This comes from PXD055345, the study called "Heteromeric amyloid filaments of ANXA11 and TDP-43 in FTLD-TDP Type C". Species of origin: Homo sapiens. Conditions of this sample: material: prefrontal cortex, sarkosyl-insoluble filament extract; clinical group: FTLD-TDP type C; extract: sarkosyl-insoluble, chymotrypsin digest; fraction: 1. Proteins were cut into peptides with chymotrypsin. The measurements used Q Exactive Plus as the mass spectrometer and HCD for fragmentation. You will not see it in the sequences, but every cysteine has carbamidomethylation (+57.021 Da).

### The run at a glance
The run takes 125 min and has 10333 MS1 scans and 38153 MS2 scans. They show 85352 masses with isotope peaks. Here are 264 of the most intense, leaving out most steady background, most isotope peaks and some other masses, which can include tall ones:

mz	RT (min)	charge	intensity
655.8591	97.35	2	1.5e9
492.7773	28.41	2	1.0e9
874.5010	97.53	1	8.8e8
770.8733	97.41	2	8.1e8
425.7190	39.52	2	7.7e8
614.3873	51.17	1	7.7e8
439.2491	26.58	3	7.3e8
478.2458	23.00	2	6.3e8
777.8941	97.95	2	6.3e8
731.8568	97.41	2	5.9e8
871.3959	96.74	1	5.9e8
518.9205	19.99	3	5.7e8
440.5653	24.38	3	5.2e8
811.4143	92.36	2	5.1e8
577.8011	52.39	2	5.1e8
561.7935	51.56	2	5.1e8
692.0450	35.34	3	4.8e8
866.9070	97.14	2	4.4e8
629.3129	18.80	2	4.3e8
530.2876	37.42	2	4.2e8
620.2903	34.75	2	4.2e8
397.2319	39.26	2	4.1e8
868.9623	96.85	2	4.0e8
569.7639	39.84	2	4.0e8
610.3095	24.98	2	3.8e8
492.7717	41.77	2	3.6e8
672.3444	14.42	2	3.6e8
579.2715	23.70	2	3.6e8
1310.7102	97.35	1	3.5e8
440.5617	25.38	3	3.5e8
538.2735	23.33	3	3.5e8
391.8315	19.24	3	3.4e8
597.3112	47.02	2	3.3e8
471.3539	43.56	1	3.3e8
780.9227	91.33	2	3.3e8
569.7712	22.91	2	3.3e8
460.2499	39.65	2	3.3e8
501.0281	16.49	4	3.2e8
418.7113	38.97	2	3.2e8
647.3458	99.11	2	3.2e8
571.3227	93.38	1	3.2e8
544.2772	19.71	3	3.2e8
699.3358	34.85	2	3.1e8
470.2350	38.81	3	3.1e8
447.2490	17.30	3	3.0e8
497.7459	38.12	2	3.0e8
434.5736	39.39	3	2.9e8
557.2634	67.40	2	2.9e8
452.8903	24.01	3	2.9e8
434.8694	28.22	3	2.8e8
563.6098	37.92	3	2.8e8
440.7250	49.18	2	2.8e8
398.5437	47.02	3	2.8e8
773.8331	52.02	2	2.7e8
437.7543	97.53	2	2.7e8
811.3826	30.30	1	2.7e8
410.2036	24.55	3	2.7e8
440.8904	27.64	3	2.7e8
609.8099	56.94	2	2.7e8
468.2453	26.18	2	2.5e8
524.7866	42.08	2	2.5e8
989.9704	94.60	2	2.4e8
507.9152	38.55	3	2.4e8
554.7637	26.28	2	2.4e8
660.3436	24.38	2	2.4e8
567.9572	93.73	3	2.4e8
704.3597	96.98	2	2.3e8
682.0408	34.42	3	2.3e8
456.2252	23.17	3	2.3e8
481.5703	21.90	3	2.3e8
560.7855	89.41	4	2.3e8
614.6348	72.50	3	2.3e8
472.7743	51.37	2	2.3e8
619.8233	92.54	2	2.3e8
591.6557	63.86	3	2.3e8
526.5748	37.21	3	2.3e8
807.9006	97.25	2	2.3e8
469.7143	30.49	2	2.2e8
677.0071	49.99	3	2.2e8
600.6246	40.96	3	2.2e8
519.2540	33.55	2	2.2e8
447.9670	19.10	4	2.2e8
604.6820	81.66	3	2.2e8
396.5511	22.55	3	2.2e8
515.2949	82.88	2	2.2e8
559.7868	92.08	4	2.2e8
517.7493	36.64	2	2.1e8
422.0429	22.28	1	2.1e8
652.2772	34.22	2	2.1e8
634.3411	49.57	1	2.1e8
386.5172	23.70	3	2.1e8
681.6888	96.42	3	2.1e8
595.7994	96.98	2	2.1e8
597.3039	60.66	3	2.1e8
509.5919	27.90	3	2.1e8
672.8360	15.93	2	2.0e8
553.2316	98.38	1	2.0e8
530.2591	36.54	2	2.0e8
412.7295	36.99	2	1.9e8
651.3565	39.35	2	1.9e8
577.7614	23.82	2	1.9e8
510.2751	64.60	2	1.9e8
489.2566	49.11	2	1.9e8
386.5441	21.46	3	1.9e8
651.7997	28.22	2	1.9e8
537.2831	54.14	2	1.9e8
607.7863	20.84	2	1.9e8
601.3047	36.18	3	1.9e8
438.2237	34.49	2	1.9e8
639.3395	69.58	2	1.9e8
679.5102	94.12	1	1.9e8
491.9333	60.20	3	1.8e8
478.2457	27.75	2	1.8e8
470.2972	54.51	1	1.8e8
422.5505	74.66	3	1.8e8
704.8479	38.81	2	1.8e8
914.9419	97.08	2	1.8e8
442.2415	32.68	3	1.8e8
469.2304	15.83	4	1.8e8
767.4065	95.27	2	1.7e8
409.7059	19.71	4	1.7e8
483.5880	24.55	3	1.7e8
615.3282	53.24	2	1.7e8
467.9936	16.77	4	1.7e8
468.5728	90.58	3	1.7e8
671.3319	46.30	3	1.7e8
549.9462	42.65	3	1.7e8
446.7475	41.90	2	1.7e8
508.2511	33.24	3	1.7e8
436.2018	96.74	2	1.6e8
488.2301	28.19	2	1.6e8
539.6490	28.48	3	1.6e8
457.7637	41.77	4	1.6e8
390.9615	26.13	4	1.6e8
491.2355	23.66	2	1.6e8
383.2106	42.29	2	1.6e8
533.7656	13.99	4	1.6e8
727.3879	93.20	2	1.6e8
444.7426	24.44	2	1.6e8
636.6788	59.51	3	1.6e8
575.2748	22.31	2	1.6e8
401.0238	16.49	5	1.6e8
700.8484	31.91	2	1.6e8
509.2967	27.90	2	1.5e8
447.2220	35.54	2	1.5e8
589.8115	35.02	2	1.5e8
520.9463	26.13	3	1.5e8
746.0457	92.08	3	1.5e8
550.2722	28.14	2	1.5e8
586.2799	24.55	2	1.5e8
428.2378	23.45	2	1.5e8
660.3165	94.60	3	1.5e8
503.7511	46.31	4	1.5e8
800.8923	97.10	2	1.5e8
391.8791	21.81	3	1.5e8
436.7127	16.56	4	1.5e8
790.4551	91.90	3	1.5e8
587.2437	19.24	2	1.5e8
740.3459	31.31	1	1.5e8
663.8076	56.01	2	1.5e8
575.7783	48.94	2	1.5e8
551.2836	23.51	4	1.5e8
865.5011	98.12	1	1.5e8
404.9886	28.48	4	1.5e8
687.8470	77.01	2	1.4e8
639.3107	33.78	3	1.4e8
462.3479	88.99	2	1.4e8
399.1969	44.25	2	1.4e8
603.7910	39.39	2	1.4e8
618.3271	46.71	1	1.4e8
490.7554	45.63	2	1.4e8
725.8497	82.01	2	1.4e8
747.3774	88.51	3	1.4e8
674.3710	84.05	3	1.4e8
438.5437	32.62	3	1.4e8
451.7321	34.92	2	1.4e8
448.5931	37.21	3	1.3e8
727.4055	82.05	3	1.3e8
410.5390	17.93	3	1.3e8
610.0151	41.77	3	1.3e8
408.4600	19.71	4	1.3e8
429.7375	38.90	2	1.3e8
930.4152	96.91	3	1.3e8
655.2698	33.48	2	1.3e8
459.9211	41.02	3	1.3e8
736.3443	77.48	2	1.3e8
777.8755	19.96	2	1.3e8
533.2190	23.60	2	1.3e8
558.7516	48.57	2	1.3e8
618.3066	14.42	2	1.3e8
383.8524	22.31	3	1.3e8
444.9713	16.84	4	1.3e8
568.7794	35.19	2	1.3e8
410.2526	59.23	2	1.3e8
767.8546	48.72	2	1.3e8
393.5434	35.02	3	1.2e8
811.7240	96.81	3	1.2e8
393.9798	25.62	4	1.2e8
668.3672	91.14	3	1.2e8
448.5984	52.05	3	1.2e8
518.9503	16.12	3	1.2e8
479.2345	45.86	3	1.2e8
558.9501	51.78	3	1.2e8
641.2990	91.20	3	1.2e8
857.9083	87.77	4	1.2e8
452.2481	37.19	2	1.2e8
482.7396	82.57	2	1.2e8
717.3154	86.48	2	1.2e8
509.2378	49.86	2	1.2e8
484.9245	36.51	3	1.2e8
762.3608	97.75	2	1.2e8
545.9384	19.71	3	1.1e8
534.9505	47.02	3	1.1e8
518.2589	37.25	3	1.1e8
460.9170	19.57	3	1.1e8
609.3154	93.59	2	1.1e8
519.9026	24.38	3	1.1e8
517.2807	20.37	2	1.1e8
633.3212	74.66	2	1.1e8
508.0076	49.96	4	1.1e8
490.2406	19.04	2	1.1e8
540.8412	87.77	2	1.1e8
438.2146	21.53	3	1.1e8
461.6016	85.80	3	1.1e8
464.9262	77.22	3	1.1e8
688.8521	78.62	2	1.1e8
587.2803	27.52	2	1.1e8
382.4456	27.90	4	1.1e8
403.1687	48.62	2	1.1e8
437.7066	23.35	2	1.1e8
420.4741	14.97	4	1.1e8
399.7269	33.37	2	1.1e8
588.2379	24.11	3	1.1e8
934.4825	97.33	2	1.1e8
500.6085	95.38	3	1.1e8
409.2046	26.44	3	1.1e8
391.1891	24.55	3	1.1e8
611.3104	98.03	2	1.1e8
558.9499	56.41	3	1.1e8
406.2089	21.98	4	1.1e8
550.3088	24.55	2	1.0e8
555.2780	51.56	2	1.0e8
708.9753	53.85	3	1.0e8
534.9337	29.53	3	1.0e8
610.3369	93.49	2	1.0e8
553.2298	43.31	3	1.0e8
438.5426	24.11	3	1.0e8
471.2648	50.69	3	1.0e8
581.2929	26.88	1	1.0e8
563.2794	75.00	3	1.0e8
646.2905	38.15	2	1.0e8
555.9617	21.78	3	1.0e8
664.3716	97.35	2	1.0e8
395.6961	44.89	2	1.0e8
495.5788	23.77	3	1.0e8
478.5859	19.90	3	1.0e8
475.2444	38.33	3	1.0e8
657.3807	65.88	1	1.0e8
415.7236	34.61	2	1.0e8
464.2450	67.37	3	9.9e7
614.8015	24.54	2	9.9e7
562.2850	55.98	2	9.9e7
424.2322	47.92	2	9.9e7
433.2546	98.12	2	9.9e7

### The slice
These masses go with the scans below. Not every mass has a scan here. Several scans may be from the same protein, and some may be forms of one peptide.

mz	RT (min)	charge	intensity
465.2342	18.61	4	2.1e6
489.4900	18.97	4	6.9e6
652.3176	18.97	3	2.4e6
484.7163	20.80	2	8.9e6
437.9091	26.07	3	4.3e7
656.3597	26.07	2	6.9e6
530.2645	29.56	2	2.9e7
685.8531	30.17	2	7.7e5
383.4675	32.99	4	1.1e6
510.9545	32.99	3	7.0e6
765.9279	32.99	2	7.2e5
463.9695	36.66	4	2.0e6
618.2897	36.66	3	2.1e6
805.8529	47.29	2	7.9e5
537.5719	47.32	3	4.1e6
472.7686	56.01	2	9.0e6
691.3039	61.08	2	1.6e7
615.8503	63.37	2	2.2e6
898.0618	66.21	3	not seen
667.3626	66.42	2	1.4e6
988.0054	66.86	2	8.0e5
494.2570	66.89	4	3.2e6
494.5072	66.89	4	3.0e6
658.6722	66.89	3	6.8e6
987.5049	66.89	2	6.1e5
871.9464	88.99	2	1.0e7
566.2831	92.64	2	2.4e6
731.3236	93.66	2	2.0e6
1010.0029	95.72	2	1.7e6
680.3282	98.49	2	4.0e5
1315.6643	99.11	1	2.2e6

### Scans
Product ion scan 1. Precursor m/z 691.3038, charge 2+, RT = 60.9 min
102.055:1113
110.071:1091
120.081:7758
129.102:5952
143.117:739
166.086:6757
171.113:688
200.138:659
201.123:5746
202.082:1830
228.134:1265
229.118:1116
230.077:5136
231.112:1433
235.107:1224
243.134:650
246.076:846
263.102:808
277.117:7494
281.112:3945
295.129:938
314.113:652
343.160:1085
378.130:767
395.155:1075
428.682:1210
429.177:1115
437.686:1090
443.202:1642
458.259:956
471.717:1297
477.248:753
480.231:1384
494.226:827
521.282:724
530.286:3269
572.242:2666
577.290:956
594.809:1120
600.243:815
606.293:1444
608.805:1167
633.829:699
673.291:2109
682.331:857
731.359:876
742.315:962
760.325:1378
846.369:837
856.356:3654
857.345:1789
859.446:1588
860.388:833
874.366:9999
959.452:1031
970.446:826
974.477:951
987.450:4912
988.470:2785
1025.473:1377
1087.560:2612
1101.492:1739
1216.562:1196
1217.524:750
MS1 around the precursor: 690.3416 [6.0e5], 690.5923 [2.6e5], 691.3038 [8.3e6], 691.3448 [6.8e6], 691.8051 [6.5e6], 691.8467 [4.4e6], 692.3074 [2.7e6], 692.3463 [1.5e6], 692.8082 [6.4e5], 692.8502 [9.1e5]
Fragment ions: 166.086 is y1 +F, 281.112 is y2 +D, 395.155 is y3 +N, 443.202 is b4, 572.242 is b5 +E, 673.291 is b6 +T, 760.325 is b7 +S, 874.366 is b8 +N, 437.686 is b8²⁺, 987.450 is b9 +I, 494.226 is b9²⁺, 1101.492 is b10 +N, 263.102 is y2-H2O, 378.130 is y3-NH3, 742.315 is b7-H2O, 856.356 is b8-H2O, 857.345 is b8-NH3, 428.682 is b8-H2O²⁺, 429.177 is b8-NH3²⁺, 600.243 is b11-NH3²⁺, 846.369 is a8, 959.452 is a9, 200.138 is internal-NI-CO, 202.082 is internal-SN, 228.134 is internal-NI, 230.077 is internal-ND, 343.160 is internal-IND, 102.055 is immonium E, 110.071 is immonium H, 120.081 is immonium F
Best match: TGFHETSNINDF
Reliability: high, 99%

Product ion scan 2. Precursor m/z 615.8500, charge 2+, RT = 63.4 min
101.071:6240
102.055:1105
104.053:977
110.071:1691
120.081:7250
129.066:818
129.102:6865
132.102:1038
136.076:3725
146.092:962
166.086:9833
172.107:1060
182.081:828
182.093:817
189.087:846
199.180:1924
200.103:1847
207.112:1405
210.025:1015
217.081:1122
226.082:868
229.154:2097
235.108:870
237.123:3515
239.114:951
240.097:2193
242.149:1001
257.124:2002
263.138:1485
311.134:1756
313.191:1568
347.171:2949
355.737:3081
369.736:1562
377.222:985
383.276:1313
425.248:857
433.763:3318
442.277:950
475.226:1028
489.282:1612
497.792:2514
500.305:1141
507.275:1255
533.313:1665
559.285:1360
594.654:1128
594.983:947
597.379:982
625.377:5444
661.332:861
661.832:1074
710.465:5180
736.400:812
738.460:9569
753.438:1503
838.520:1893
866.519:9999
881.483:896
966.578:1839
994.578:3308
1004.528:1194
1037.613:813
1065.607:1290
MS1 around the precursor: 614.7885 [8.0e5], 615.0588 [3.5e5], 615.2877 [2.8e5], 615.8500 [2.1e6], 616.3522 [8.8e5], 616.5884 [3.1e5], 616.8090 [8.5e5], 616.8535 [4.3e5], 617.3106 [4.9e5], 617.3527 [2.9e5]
Fragment ions: 166.086 is y1 +F, 237.123 is y2 +A, 1004.528 is y8, 383.276 is b3 +ILR, 625.377 is b5 +NQ, 313.191 is b5²⁺, 738.460 is b6 +I, 369.736 is b6²⁺, 866.519 is b7 +Q, 433.763 is b7²⁺, 994.578 is b8 +Q, 497.792 is b8²⁺, 1065.607 is b9 +A, 533.313 is b9²⁺, 347.171 is y3-H2O, 475.226 is y4-H2O, 425.248 is b7-NH3²⁺, 489.282 is b8-NH3²⁺, 199.180 is a2, 597.379 is a5, 710.465 is a6, 838.520 is a7, 966.578 is a8, 1037.613 is a9, 172.107 is internal-QA-CO, 200.103 is internal-QA, 242.149 is internal-QI, 257.124 is internal-QQ, 101.071 is immonium Q, 120.081 is immonium F
Best match: ILRNQIQQAF
Reliability: high, 99%

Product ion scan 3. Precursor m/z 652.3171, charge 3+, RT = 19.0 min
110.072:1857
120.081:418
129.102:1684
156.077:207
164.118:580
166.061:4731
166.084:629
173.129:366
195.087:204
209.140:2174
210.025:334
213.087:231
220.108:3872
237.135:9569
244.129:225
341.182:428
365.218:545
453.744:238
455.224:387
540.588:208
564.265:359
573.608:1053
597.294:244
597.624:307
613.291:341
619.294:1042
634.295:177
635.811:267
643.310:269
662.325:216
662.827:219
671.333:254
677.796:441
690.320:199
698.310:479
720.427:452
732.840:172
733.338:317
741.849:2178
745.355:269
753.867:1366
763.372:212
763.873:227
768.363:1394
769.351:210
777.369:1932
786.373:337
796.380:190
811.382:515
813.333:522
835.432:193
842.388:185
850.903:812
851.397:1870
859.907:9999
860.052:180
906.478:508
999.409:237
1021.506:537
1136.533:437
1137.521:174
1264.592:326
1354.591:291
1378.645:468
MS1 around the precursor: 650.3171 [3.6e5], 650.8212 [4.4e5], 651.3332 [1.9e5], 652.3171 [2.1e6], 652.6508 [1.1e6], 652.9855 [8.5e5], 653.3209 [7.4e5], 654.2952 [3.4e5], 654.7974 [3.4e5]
Fragment ions: 166.084 is y1 +F, 365.218 is y3 +KA, 906.478 is y8, 453.744 is y8²⁺, 1021.506 is y9 +D, 1136.533 is y10 +D, 1264.592 is y11 +Q, 1378.645 is y12 +N, 753.867 is y13²⁺ +K, 811.382 is y14²⁺ +D, 573.608 is y15³⁺ +P, 619.294 is y16³⁺ +H, 237.135 is b2 +VH, 859.907 is b15²⁺, 745.355 is y13-NH3²⁺, 850.903 is b15-H2O²⁺, 851.397 is b15-NH3²⁺, 209.140 is a2, 213.087 is internal-PD, 244.129 is internal-DK, 341.182 is internal-PDK, 455.224 is internal-PDKN, 698.310 is internal-PDKNQD, 110.072 is immonium H, 120.081 is immonium F
Best match: VHPDKNQDDADRAQKAF
Reliability: high, 99%

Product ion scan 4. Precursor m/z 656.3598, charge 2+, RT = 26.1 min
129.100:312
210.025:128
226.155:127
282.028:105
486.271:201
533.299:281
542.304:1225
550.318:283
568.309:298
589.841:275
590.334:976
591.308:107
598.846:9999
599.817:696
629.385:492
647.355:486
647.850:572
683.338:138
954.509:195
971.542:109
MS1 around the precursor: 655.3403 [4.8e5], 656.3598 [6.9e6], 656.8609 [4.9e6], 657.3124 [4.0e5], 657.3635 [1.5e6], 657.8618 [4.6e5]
Fragment ions: 629.385 is y5, 971.542 is y9, 486.271 is y9²⁺, 550.318 is y10²⁺ +K, 598.846 is y11²⁺ +P, 568.309 is b6, 683.338 is b7 +D, 954.509 is y9-NH3, 589.841 is y11-H2O²⁺, 590.334 is y11-NH3²⁺, 647.355 is precursor-H2O²⁺, 647.850 is precursor-NH3²⁺, 226.155 is internal-PK
Best match: DPKGGLDNARRL
Reliability: fairly high, 90%

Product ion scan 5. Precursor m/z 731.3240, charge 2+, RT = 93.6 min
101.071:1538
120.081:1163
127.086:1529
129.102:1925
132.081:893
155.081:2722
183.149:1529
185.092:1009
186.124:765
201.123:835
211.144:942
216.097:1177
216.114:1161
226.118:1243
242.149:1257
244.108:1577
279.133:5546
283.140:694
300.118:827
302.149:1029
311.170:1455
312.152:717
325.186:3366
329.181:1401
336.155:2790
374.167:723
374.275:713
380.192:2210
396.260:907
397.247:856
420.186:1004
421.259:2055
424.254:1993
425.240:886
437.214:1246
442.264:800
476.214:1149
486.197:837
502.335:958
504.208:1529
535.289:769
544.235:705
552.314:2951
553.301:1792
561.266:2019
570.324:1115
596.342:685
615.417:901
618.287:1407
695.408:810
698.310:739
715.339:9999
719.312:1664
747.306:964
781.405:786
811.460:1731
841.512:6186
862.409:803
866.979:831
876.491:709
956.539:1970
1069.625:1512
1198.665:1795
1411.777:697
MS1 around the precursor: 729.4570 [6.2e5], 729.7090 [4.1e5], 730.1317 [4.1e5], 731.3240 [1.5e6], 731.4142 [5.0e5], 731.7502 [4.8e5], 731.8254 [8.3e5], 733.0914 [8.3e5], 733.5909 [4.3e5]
Fragment ions: 279.133 is y2 +PY, 336.155 is y3 +G, 561.266 is y5 +PQ, 618.287 is y6 +G, 715.339 is y7 +P, 862.409 is y8 +F, 244.108 is b2 +GW, 747.306 is b7, 544.235 is y5-NH3, 698.310 is y7-NH3, 216.114 is a2, 719.312 is a7, 283.140 is internal-GPQ, 300.118 is internal-PSN[+0.9840], 302.149 is internal-GFP, 380.192 is internal-PGPQ, 437.214 is internal-PGPQG, 486.197 is internal-WPSN[+0.9840], 504.208 is internal-PSN[+0.9840]GF, 101.071 is immonium Q, 120.081 is immonium F
Best match: GWPSN[+0.9840]GFPGPQGPY
Reliability: fairly high, 90%

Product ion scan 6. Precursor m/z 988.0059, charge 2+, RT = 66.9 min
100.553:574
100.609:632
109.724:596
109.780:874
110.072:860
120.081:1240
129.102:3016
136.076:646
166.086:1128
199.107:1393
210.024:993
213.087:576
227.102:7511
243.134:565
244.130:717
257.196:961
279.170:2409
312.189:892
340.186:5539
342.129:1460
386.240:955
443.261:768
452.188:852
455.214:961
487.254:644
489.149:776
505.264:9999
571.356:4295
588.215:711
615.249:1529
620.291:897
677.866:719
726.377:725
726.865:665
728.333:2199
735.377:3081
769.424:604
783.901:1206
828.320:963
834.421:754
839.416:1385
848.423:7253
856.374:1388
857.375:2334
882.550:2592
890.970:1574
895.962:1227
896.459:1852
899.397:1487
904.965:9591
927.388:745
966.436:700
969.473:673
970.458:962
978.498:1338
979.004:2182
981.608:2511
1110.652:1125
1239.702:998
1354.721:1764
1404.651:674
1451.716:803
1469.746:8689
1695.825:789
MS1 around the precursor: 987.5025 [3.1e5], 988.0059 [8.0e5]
Fragment ions: 166.086 is y1 +F, 279.170 is y2 +L, 505.264 is y4 +PE, 620.291 is y5 +D, 257.196 is b2 +KK, 386.240 is b3 +E, 443.261 is b4 +G, 571.356 is b5 +K, 981.608 is b9, 1110.652 is b10 +E, 1239.702 is b11 +E, 1354.721 is b12 +D, 677.866 is b12²⁺, 1469.746 is b13 +D, 735.377 is b13²⁺, 783.901 is b14²⁺ +P, 1695.825 is b15 +E, 848.423 is b15²⁺, 904.965 is b16²⁺ +L, 487.254 is y4-H2O, 726.377 is b13-H2O²⁺, 726.865 is b13-NH3²⁺, 839.416 is b15-H2O²⁺, 895.962 is b16-H2O²⁺, 896.459 is b16-NH3²⁺, 978.498 is precursor-H2O²⁺, 199.107 is internal-PT, 213.087 is internal-DP, 227.102 is internal-PE, 243.134 is internal-EL, 312.189 is internal-PTI, 340.186 is internal-PEL, 342.129 is internal-DPE, 455.214 is internal-DPEL, 489.149 is internal-EEDD, 120.081 is immonium F, 979.004 is precursor-H2O²⁺ M+1
Best match: KKEGKPTIVEEDDPELF via the M+1 peak
Reliability: high, 99%

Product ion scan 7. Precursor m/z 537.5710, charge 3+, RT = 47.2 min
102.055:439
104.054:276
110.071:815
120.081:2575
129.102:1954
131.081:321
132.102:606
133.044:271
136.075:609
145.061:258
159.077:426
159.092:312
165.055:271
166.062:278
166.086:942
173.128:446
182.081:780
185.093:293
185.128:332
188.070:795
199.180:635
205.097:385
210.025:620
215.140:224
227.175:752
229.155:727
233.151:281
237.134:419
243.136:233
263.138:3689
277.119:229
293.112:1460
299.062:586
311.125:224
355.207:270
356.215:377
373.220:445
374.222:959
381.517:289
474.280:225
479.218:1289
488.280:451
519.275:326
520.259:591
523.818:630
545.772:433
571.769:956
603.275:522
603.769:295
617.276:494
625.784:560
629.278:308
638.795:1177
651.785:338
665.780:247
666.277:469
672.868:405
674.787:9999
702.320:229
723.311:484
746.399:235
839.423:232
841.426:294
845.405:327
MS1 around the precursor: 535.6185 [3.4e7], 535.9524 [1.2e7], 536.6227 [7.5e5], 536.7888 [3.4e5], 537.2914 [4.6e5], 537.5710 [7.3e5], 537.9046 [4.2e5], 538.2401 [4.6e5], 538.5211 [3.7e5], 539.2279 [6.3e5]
Fragment ions: 166.086 is y1 +F, 263.138 is y2 +P, 277.119 is b2 +FE, 617.276 is b10²⁺, 674.787 is b11²⁺ +D, 723.311 is b12²⁺ +P, 665.780 is b11-H2O²⁺, 666.277 is b11-NH3²⁺, 131.081 is internal-SA-CO, 159.077 is internal-SA, 185.093 is internal-PS, 102.055 is immonium E, 120.081 is immonium F, 133.044 is immonium C(cam)
Best match: FEDRRPSANCDPF
Reliability: fairly high, 85%

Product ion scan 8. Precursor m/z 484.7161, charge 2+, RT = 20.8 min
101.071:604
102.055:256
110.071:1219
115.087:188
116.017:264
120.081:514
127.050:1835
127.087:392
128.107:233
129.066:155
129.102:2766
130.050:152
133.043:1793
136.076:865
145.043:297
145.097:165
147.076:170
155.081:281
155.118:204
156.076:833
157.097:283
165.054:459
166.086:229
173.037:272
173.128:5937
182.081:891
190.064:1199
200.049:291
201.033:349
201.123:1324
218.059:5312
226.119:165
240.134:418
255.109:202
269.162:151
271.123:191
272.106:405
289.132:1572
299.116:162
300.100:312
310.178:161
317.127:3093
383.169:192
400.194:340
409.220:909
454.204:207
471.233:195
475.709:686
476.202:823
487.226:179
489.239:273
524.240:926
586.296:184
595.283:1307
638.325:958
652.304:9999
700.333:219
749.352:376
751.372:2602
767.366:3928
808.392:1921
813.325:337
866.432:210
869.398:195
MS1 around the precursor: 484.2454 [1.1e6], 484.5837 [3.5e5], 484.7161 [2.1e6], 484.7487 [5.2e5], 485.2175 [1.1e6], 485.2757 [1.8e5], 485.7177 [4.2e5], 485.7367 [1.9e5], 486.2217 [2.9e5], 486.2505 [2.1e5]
Fragment ions: 182.081 is y1 +Y, 409.220 is y3 +RA, 595.283 is y5 +AD, 652.304 is y6 +G, 751.372 is y7 +V, 808.392 is y8 +G, 218.059 is b2 +CG, 317.127 is b3 +V, 200.049 is b2-H2O, 299.116 is b3-H2O, 133.043 is a1, 190.064 is a2, 289.132 is a3, 475.709 is precursor-H2O²⁺, 476.202 is precursor-NH3²⁺, 101.071 is internal-GA-CO, 129.066 is internal-GA, 129.102 is internal-GV-CO, 157.097 is internal-GV, 400.194 is internal-GADR, 136.076 is immonium Y
Best match: CGVGADRAY
Reliability: high, 99%

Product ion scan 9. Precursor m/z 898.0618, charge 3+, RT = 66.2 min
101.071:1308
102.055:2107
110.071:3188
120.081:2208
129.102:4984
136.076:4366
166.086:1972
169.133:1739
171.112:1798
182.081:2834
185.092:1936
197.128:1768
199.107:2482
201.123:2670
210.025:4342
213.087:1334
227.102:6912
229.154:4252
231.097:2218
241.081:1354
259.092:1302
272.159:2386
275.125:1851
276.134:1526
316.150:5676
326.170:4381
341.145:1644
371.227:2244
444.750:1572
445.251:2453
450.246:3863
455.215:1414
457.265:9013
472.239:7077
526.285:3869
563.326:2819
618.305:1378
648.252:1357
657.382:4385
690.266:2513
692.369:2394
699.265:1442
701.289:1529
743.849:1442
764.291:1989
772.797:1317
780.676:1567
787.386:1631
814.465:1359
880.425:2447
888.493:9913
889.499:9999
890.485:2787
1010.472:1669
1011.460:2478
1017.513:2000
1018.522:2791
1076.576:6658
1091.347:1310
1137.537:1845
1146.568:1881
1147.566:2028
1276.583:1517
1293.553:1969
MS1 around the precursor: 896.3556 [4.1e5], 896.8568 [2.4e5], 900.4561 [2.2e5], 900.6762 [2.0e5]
Fragment ions: 166.086 is y1 +F, 450.246 is y3 +RQ, 563.326 is y4 +I, 692.369 is y5 +E, 888.493 is y7 +PV, 444.750 is y7²⁺, 1146.568 is y9 +EE, 275.125 is b2 +HH, 276.134 is y2-H2O, 648.252 is b11-H2O²⁺, 699.265 is b12-NH3²⁺, 326.170 is internal-EPV, 455.215 is internal-EEPV, 101.071 is immonium Q, 102.055 is immonium E, 110.071 is immonium H, 120.081 is immonium F, 136.076 is immonium Y, 445.251 is y7²⁺ M+1, 889.499 is y7 M+1, 1147.566 is y9 M+1
Best match: HHVNSYDEDDTTEEEPVEIRQF via the M+3 peak
Reliability: fairly high, 85%

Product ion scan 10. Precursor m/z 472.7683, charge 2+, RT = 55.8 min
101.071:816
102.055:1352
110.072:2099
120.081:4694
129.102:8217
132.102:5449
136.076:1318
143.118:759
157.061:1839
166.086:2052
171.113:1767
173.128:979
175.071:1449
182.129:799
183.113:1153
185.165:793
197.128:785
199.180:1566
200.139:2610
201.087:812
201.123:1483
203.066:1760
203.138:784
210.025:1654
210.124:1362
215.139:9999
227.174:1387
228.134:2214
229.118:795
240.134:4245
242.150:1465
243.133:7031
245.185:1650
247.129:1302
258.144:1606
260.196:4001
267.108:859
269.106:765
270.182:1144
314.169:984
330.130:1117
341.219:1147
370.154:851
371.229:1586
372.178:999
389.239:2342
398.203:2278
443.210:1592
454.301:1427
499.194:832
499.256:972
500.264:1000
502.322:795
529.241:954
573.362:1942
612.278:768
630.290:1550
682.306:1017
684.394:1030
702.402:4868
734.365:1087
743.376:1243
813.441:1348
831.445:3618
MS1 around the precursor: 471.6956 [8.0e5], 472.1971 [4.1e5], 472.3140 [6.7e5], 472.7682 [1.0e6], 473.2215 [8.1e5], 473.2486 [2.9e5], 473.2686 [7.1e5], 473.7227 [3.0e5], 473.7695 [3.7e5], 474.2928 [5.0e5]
Fragment ions: 132.102 is y1 +L, 260.196 is y2 +K, 389.239 is y3 +E, 502.322 is y4 +I, 573.362 is y5 +A, 702.402 is y6 +E, 831.445 is y7 +E, 243.133 is b2 +IE, 372.178 is b3 +E, 443.210 is b4 +A, 813.441 is b7 +IEK, 371.229 is y3-H2O, 684.394 is y6-H2O, 215.139 is a2, 314.169 is internal-EAI, 330.130 is internal-EEA, 102.055 is immonium E
Best match: IEEAIEKL
Reliability: high, 99%

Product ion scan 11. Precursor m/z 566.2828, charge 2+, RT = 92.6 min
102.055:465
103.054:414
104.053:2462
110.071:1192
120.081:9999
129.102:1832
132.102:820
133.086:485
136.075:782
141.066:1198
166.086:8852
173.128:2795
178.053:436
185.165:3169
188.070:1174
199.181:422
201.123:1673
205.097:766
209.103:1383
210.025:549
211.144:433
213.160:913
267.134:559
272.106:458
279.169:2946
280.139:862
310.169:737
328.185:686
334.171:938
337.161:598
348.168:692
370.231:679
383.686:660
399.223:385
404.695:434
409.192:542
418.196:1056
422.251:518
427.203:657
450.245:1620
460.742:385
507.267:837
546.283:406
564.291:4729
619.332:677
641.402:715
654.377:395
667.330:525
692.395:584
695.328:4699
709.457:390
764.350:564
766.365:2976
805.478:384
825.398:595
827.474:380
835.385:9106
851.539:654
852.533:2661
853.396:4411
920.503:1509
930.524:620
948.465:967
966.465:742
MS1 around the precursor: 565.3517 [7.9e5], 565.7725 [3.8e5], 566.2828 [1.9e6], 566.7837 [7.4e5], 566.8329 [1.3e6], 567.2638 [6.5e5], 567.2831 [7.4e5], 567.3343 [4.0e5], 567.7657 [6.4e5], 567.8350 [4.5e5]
Fragment ions: 166.086 is y1 +F, 279.169 is y2 +I, 209.103 is b2 +AH, 280.139 is b3 +A, 337.161 is b4 +G, 450.245 is b5 +L, 507.267 is b6 +G, 564.291 is b7 +G, 695.328 is b8 +M, 348.168 is b8²⁺, 766.365 is b9 +A, 383.686 is b9²⁺, 853.396 is b10 +S, 427.203 is b10²⁺, 546.283 is b7-H2O, 835.385 is b10-H2O, 418.196 is b10-H2O²⁺, 948.465 is b11-H2O, 422.251 is a5, 667.330 is a8, 825.398 is a10, 173.128 is internal-SI-CO, 201.123 is internal-SI, 104.053 is immonium M, 110.071 is immonium H, 120.081 is immonium F
Best match: AHAGLGGMASIF
Reliability: high, 99%
Likely co-fragmented peptide: LVDIKPSLTF, charge 2, m/z 566.83; its peaks: 213.160 is b2, 267.134 is y2, 328.185 is b3, 692.395 is y6, 805.478 is y7, 920.503 is y8

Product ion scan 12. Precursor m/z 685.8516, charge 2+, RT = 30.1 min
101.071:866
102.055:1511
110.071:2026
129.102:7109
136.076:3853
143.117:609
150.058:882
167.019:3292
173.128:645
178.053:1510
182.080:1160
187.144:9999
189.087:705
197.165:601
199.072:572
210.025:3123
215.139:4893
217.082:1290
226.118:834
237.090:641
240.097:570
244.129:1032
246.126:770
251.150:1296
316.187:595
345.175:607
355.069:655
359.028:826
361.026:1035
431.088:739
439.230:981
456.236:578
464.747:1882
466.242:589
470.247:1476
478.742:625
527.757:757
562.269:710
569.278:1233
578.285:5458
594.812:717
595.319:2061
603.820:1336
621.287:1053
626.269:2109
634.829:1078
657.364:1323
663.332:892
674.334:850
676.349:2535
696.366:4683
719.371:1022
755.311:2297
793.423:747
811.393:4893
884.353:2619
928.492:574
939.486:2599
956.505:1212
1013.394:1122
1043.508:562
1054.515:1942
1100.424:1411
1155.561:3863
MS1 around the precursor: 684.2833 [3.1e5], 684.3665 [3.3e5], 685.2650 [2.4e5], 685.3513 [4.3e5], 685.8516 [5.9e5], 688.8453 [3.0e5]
Fragment ions: 182.080 is y1 +Y, 439.230 is y3 +TR, 595.319 is y5 +GV, 696.366 is y6 +T, 811.393 is y7 +D, 939.486 is y8 +K, 470.247 is y8²⁺, 1054.515 is y9 +D, 527.757 is y9²⁺, 1155.561 is y10 +T, 578.285 is y10²⁺, 634.829 is y11²⁺ +L, 215.139 is b2 +TL, 316.187 is b3 +T, 674.334 is b6 +DKD, 466.242 is b9²⁺ +TGV, 594.812 is b11²⁺ +TR, 569.278 is y10-H2O²⁺, 187.144 is a2, 676.349 is precursor-H2O²⁺, 189.087 is internal-TD-CO, 199.072 is internal-TD-H2O, 217.082 is internal-TD, 244.129 is internal-DK, 345.175 is internal-TDK, 136.076 is immonium Y
Best match: TLTDKDTGVTRY via the M+1 peak
Reliability: high, 99%

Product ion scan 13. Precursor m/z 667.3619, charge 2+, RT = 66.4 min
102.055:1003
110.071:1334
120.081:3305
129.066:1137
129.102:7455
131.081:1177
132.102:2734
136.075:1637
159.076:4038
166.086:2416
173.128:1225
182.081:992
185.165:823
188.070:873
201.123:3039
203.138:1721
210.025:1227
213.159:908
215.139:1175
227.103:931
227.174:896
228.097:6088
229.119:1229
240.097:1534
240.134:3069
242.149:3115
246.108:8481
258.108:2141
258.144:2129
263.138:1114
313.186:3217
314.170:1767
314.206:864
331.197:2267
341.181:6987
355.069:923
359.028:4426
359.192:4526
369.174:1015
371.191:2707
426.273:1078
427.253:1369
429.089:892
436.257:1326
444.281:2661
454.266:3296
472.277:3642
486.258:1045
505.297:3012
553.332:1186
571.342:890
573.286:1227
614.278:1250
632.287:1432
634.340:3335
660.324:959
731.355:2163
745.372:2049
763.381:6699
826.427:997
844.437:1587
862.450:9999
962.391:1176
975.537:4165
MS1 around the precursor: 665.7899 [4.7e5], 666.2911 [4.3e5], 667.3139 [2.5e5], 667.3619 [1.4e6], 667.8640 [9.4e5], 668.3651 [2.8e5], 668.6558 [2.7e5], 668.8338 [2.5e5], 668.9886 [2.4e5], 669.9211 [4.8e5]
Fragment ions: 132.102 is y1 +L, 203.138 is y2 +A, 505.297 is y5 +KSS, 634.340 is y6 +E, 763.381 is y7 +E, 862.450 is y8 +V, 975.537 is y9 +L, 159.076 is b2 +TG, 246.108 is b3 +S, 359.192 is b4 +L, 472.277 is b5 +L, 571.342 is b6 +V, 745.372 is y7-H2O, 844.437 is y8-H2O, 228.097 is b3-H2O, 341.181 is b4-H2O, 454.266 is b5-H2O, 553.332 is b6-H2O, 131.081 is a2, 331.197 is a4, 444.281 is a5, 173.128 is internal-SL-CO, 185.165 is internal-LV-CO, 201.123 is internal-SL, 213.159 is internal-LV, 227.174 is internal-LL, 229.119 is internal-VE, 240.134 is internal-EK-H2O, 258.144 is internal-EK, 314.206 is internal-SLL, 486.258 is internal-VEEK, 102.055 is immonium E
Best match: TGSLLVEEKSSAL
Reliability: high, 99%

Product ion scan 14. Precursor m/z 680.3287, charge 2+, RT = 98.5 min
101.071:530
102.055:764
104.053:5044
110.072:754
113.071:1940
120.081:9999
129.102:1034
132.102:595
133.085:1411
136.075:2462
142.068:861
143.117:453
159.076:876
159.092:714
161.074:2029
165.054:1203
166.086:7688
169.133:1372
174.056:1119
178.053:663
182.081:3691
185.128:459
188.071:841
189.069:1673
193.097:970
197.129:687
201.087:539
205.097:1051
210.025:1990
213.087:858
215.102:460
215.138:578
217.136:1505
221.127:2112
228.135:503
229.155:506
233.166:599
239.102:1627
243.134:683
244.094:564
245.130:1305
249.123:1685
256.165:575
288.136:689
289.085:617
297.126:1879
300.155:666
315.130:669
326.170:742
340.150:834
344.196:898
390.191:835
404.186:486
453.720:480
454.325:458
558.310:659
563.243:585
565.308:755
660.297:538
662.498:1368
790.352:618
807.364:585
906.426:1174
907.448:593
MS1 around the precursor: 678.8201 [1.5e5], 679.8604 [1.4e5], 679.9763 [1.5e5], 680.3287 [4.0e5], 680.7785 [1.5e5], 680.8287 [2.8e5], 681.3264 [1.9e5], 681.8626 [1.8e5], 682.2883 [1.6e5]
Fragment ions: 166.086 is y1 +F, 297.126 is y2 +M, 249.123 is b2 +TF, 563.243 is b5 +AEN, 660.297 is b6 +P, 807.364 is b7 +F, 906.426 is b8 +V, 221.127 is a2, 256.165 is internal-VVG, 288.136 is internal-VGM, 315.130 is internal-AEN, 344.196 is internal-PFV, 102.055 is immonium E, 104.053 is immonium M, 120.081 is immonium F
Best match: TFAENPFVVGMF via the M+1 peak
Reliability: high, 99%

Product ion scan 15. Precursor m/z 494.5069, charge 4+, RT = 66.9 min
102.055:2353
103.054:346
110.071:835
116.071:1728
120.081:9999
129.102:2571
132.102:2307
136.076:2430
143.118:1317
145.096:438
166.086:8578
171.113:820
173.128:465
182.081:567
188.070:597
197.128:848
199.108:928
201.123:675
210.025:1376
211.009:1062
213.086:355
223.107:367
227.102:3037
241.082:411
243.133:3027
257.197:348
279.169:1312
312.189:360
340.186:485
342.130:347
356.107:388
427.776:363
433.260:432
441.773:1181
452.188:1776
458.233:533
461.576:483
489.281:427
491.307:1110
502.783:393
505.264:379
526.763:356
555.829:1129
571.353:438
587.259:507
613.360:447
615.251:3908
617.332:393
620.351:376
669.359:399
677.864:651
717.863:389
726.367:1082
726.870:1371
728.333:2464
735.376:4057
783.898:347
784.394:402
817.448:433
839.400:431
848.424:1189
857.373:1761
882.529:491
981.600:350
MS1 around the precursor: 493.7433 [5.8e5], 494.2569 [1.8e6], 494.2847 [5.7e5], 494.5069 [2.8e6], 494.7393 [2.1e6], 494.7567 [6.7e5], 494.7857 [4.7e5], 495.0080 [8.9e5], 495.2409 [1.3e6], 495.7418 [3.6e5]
Fragment ions: 166.086 is y1 +F, 279.169 is y2 +L, 505.264 is y4 +PE, 257.197 is b2 +KK, 129.102 is b2²⁺, 571.353 is b5 +EGK, 441.773 is b8²⁺ +PTI, 981.600 is b9 +V, 491.307 is b9²⁺, 555.829 is b10²⁺ +E, 620.351 is b11²⁺ +E, 677.864 is b12²⁺ +D, 735.376 is b13²⁺ +D, 783.898 is b14²⁺ +P, 848.424 is b15²⁺ +E, 433.260 is b8-NH3²⁺, 726.367 is b13-H2O²⁺, 171.113 is internal-PT-CO, 199.108 is internal-PT, 213.086 is internal-DP, 227.102 is internal-PE, 243.133 is internal-EL, 312.189 is internal-PTI, 340.186 is internal-PEL, 342.130 is internal-DPE, 102.055 is immonium E, 120.081 is immonium F, 726.870 is b13-H2O²⁺ M+1, 784.394 is b14²⁺ M+1
Best match: KKEGKPTIVEEDDPELF via the M+1 peak
Reliability: high, 99%

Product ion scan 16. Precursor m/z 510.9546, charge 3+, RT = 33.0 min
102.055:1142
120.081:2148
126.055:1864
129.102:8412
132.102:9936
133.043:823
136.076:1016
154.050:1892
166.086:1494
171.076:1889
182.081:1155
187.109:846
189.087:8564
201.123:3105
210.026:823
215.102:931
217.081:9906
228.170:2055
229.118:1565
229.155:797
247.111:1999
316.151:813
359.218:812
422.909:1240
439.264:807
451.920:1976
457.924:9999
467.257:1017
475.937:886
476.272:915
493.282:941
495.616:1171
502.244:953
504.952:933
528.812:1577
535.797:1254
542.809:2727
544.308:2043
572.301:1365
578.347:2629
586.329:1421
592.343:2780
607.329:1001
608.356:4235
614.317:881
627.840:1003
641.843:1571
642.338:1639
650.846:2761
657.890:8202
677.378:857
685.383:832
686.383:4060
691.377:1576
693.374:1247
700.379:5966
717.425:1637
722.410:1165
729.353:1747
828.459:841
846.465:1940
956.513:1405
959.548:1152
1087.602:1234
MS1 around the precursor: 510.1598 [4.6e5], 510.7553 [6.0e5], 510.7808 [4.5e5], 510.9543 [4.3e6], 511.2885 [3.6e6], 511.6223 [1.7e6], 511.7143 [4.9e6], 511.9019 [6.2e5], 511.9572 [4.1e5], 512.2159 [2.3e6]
Fragment ions: 132.102 is y1 +L, 717.425 is y6, 359.218 is y6²⁺, 846.465 is y7 +E, 959.548 is y8 +I, 1087.602 is y9 +Q, 544.308 is y9²⁺, 608.356 is y10²⁺ +K, 657.890 is y11²⁺ +V, 722.410 is y12²⁺ +E, 217.081 is b2 +SE, 316.151 is b3 +V, 572.301 is b5 +KQ, 685.383 is b6 +I, 607.329 is b10²⁺, 650.846 is b11²⁺ +S, 700.379 is b12²⁺ +V, 828.459 is y7-H2O, 535.797 is y9-NH3²⁺, 641.843 is b11-H2O²⁺, 642.338 is b11-NH3²⁺, 691.377 is b12-H2O²⁺, 189.087 is a2, 504.952 is precursor-H2O³⁺, 187.109 is internal-SV, 201.123 is internal-EV-CO, 228.170 is internal-VK, 229.118 is internal-EV, 102.055 is immonium E
Best match: SEVKQIEKRDSVL
Reliability: high, 99%

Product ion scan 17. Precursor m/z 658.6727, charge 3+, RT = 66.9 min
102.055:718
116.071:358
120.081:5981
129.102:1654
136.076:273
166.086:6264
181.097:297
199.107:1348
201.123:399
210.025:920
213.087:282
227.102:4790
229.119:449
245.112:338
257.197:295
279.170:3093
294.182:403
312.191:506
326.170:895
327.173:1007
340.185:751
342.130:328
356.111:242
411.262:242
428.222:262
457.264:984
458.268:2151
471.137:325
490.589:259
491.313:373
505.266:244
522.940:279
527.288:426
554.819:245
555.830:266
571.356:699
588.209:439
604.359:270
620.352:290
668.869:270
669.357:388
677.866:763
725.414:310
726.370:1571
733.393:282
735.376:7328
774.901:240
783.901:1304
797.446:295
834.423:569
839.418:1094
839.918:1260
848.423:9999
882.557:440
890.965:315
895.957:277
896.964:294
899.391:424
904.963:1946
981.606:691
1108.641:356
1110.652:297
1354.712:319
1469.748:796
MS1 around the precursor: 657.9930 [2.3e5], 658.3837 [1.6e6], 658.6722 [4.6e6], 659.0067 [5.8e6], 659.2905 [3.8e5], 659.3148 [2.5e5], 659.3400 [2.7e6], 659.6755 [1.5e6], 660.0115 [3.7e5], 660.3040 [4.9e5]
Fragment ions: 166.086 is y1 +F, 279.170 is y2 +L, 505.266 is y4 +PE, 257.197 is b2 +KK, 129.102 is b2²⁺, 571.356 is b5 +EGK, 981.606 is b9, 491.313 is b9²⁺, 1110.652 is b10 +E, 555.830 is b10²⁺, 620.352 is b11²⁺ +E, 1354.712 is b12 +D, 677.866 is b12²⁺, 1469.748 is b13 +D, 735.376 is b13²⁺, 783.901 is b14²⁺ +P, 848.423 is b15²⁺ +E, 904.963 is b16²⁺ +L, 668.869 is b12-H2O²⁺, 669.357 is b12-NH3²⁺, 726.370 is b13-H2O²⁺, 774.901 is b14-H2O²⁺, 839.418 is b15-H2O²⁺, 839.918 is b15-NH3²⁺, 895.957 is b16-H2O²⁺, 181.097 is internal-PT-H2O, 199.107 is internal-PT, 201.123 is internal-VE-CO, 213.087 is internal-DP, 227.102 is internal-PE, 229.119 is internal-VE, 294.182 is internal-PTI-H2O, 312.191 is internal-PTI, 340.185 is internal-PEL, 342.130 is internal-DPE, 411.262 is internal-PTIV, 102.055 is immonium E, 120.081 is immonium F
Best match: KKEGKPTIVEEDDPELF
Reliability: high, 99%

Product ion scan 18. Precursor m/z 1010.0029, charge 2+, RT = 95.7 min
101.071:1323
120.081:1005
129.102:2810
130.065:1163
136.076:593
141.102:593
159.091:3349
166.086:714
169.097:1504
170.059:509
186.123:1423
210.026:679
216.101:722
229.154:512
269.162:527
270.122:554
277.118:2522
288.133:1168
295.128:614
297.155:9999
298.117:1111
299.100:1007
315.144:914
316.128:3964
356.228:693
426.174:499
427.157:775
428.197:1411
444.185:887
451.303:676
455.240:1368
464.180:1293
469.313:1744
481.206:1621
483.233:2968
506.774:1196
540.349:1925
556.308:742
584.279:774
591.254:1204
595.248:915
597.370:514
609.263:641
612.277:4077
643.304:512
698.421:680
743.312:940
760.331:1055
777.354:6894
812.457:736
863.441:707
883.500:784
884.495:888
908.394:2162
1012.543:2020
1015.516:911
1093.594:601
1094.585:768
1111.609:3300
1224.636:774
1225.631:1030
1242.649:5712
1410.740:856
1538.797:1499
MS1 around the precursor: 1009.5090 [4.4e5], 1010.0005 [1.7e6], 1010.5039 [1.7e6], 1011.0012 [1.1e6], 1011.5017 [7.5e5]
Fragment ions: 166.086 is y1 +F, 295.128 is y2 +E, 481.206 is y3 +W, 609.263 is y4 +Q, 777.354 is y6 +PA, 908.394 is y7 +M, 356.228 is b4, 469.313 is b5 +I, 540.349 is b6 +A, 597.370 is b7 +G, 698.421 is b8 +T, 812.457 is b9 +N, 883.500 is b10 +A, 1012.543 is b11 +E, 506.774 is b11²⁺, 1111.609 is b12 +V, 556.308 is b12²⁺, 1242.649 is b13 +M, 1410.740 is b15 +PA, 1538.797 is b16 +Q, 277.118 is y2-H2O, 591.254 is y4-H2O, 760.331 is y6-NH3, 451.303 is b5-H2O, 1093.594 is b12-H2O, 1094.585 is b12-NH3, 1224.636 is b13-H2O, 1225.631 is b13-NH3, 101.071 is a2, 141.102 is internal-PA-CO, 169.097 is internal-PA, 288.133 is internal-WE-CO, 297.155 is internal-PAQ, 298.117 is internal-WE-H2O, 315.144 is internal-QW, 316.128 is internal-WE, 426.174 is internal-QWE-H2O, 428.197 is internal-MPAQ, 444.185 is internal-QWE, 483.233 is internal-PAQW, 612.277 is internal-PAQWE, 120.081 is immonium F, 159.091 is immonium W
Best match: AGVKIAGTNAEVMPAQWEF
Reliability: high, 99%

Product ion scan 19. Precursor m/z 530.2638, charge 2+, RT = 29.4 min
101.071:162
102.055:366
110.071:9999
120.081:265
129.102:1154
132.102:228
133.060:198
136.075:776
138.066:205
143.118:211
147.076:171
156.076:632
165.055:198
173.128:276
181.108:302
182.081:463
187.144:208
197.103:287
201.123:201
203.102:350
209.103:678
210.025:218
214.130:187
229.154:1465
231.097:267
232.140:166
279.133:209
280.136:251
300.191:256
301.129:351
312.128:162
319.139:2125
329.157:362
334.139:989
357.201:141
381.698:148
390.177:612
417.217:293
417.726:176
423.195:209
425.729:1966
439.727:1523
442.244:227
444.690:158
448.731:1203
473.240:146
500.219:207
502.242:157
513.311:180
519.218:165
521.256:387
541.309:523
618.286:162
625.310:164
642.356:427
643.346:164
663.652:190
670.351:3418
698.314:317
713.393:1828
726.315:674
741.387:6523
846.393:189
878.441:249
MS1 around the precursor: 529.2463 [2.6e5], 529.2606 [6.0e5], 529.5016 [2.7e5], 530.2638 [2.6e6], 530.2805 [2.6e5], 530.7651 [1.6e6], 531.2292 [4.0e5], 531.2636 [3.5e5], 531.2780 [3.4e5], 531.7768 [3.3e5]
Fragment ions: 182.081 is y1 +Y, 319.139 is y2 +H, 390.177 is y3 +A, 519.218 is y4 +E, 618.286 is y5 +V, 846.393 is y7 +DI, 214.130 is b2 +GR, 329.157 is b3 +D, 442.244 is b4 +I, 541.309 is b5 +V, 670.351 is b6 +E, 741.387 is b7 +A, 878.441 is b8 +H, 439.727 is b8²⁺, 301.129 is y2-H2O, 197.103 is b2-NH3, 312.128 is b3-NH3, 513.311 is a5, 642.356 is a6, 713.393 is a7, 521.256 is precursor-H2O²⁺, 181.108 is internal-AH-CO, 209.103 is internal-AH, 102.055 is immonium E, 110.071 is immonium H, 136.075 is immonium Y
Best match: GRDIVEAHY
Reliability: high, 99%

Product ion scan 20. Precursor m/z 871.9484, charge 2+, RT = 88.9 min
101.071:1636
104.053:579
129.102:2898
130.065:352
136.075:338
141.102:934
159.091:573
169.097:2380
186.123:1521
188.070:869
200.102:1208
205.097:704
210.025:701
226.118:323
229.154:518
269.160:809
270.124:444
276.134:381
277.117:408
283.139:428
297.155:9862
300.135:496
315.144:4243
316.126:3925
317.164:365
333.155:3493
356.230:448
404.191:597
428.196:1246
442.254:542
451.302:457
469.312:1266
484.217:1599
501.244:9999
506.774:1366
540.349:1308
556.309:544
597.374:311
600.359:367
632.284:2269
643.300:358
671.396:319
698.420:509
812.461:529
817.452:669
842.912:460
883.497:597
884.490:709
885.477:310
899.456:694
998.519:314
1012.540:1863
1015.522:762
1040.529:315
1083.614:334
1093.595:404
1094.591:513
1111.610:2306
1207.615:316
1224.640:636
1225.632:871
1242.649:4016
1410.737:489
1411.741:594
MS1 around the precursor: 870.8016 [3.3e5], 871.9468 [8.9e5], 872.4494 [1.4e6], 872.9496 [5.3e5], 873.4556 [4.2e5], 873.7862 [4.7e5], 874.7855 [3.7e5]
Against scan 18, this peptide measures about 276.11 Da lighter. Recurring here: scan 18's b9, b10, b11, b11²⁺, b12, b12²⁺, b13 and b15. Shifted by that mass: that scan's y3 to 205.097 (y1 here), y4 to 333.155 (y2 here), y6 to 501.244 (y4 here), y7 to 632.284 (y5 here).
Fragment ions: 205.097 is y1 +W, 333.155 is y2 +Q, 404.191 is y3 +A, 501.244 is y4 +P, 632.284 is y5 +M, 356.230 is b4, 469.312 is b5 +I, 540.349 is b6 +A, 597.374 is b7 +G, 698.420 is b8 +T, 812.461 is b9 +N, 883.497 is b10 +A, 442.254 is b10²⁺, 1012.540 is b11 +E, 506.774 is b11²⁺, 1111.610 is b12 +V, 556.309 is b12²⁺, 1242.649 is b13 +M, 1410.737 is b15 +PA, 315.144 is y2-H2O, 316.126 is y2-NH3, 484.217 is y4-NH3, 451.302 is b5-H2O, 1093.595 is b12-H2O, 1094.591 is b12-NH3, 1224.640 is b13-H2O, 1225.632 is b13-NH3, 101.071 is a2, 1083.614 is a12, 141.102 is internal-PA-CO, 169.097 is internal-PA, 200.102 is internal-AQ, 297.155 is internal-PAQ, 300.135 is internal-MPA, 428.196 is internal-MPAQ, 104.053 is immonium M, 159.091 is immonium W, 1411.741 is b15 M+1
Best match: AGVKIAGTNAEVMPAQW
Reliability: high, 99%

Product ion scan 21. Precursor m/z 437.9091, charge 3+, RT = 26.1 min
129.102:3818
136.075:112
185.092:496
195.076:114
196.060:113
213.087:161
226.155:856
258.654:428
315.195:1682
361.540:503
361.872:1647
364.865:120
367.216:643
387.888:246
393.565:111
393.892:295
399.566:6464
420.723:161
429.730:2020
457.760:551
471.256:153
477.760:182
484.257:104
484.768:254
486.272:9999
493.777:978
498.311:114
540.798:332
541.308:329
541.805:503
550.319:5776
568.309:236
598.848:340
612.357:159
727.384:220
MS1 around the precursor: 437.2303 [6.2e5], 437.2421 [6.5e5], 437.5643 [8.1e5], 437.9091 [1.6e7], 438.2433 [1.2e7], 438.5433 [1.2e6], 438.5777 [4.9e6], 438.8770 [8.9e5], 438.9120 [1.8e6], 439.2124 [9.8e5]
The same neutral mass as scan 4, in a different charge state and at about the same time. Shared peaks include scan 4's b6, y9²⁺, y10²⁺ and y11²⁺.
Fragment ions: 315.195 is y5²⁺, 457.760 is y8²⁺ +GLD, 486.272 is y9²⁺ +G, 550.319 is y10²⁺ +K, 367.216 is y10³⁺, 598.848 is y11²⁺ +P, 399.566 is y11³⁺, 213.087 is b2 +DP, 568.309 is b6, 498.311 is y4-NH3, 612.357 is y5-NH3, 727.384 is y6-NH3, 477.760 is y9-NH3²⁺, 541.805 is y10-NH3²⁺, 195.076 is b2-H2O, 185.092 is a2, 226.155 is internal-PK
Best match: DPKGGLDNARRL
Reliability: high, 99%

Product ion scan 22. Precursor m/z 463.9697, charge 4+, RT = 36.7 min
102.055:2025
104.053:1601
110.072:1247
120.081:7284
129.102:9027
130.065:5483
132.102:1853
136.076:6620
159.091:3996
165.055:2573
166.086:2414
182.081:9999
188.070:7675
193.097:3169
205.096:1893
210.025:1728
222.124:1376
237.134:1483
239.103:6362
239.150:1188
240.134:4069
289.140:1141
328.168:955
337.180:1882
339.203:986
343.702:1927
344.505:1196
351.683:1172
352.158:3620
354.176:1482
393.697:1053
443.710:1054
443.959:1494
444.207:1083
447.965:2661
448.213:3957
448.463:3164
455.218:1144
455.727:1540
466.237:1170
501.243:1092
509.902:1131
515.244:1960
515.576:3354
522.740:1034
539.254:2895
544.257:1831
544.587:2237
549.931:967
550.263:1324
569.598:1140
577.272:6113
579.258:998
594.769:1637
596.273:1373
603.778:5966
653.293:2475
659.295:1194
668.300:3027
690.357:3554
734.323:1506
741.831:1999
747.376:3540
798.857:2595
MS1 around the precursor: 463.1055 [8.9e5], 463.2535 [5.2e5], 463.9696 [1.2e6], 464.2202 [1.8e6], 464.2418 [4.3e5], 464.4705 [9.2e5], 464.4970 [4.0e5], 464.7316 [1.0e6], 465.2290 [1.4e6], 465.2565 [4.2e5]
Fragment ions: 205.096 is y1 +W, 539.254 is y9²⁺, 603.778 is y10²⁺ +E, 668.300 is y11²⁺ +E, 741.831 is y12²⁺ +F, 798.857 is y13²⁺ +N, 596.273 is b10²⁺, 550.263 is b14³⁺, 594.769 is y10-H2O²⁺, 659.295 is y11-H2O²⁺, 239.150 is b2-H2O, 240.134 is b2-NH3, 120.081 is b2-H2O²⁺, 354.176 is b3-NH3, 501.243 is b4-NH3, 102.055 is immonium E, 159.091 is immonium W
Best match: QKNFEESRDGRVDSW
Reliability: high, 99%

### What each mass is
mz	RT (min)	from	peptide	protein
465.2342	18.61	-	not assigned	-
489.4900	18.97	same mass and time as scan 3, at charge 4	VHPDKNQDDADRAQKAF	DNAJC8
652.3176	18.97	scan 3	VHPDKNQDDADRAQKAF	DNAJC8
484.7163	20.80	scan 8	CGVGADRAY	GLUL
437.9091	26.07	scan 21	DPKGGLDNARRL	GLUL
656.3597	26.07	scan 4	DPKGGLDNARRL	GLUL
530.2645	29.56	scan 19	GRDIVEAHY	GLUL
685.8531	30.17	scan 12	TLTDKDTGVTRY via the M+1 peak	MADD
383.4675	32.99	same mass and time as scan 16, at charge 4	SEVKQIEKRDSVL	DNAJC8
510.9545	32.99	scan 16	SEVKQIEKRDSVL	DNAJC8
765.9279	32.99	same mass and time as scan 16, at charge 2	SEVKQIEKRDSVL	DNAJC8
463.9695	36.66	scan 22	QKNFEESRDGRVDSW	DNAJC8
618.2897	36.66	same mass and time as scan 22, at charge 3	QKNFEESRDGRVDSW	DNAJC8
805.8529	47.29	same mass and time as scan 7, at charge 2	FEDRRPSANCDPF	GLUL
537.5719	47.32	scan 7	FEDRRPSANCDPF	GLUL
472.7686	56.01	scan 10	IEEAIEKL	GLUL
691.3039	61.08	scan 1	TGFHETSNINDF	GLUL
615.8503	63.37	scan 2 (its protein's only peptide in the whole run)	ILRNQIQQAF	MAST1 (or a close relative) (rests on one peptide)
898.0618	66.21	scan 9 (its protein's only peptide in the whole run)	HHVNSYDEDDTTEEEPVEIRQF via the M+3 peak	MAST1 (rests on one peptide)
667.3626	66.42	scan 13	TGSLLVEEKSSAL	MADD
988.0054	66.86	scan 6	KKEGKPTIVEEDDPELF via the M+1 peak	DNAJC8
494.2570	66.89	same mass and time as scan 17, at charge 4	KKEGKPTIVEEDDPELF	DNAJC8
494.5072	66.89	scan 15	KKEGKPTIVEEDDPELF via the M+1 peak	DNAJC8
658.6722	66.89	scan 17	KKEGKPTIVEEDDPELF	DNAJC8
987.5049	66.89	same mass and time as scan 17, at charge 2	KKEGKPTIVEEDDPELF	DNAJC8
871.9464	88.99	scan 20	AGVKIAGTNAEVMPAQW	GLUL
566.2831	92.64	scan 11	AHAGLGGMASIF	MADD
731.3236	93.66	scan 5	GWPSN[+0.9840]GFPGPQGPY	GLUL
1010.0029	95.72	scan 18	AGVKIAGTNAEVMPAQWEF	GLUL
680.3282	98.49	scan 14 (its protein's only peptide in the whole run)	TFAENPFVVGMF via the M+1 peak	MAST1 (rests on one peptide)
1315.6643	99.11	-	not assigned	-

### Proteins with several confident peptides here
- Scans 1, 4, 5, 7, 8, 10, 18, 19, 20 and 21: 9 peptides of Glutamine synthetase (GLUL, P15104). These scans cover residues 148-161, 163-180, 186-204, 270-277, 289-312 and 337-349 of its 373 residues.
- Scans 2, 9 and 14: 3 peptides of Microtubule-associated serine/threonine-protein kinase 1 (MAST1, Q9Y2H9). These scans cover residues 411-420, 427-438 and 683-704 of its 1570 residues. 1 of the peptides could also come from a close relative.
- Scans 3, 6, 15, 16, 17 and 22: 4 peptides of DnaJ homolog subfamily C member 8 (DNAJC8, O75937). These scans cover residues 25-37, 84-100, 142-158 and 209-223 of its 253 residues.
- Scans 11, 12 and 13: 3 peptides of MAP kinase-activating death domain protein (MADD, Q8WXG6). These scans cover residues 80-91, 228-240 and 1027-1038 of its 1647 residues.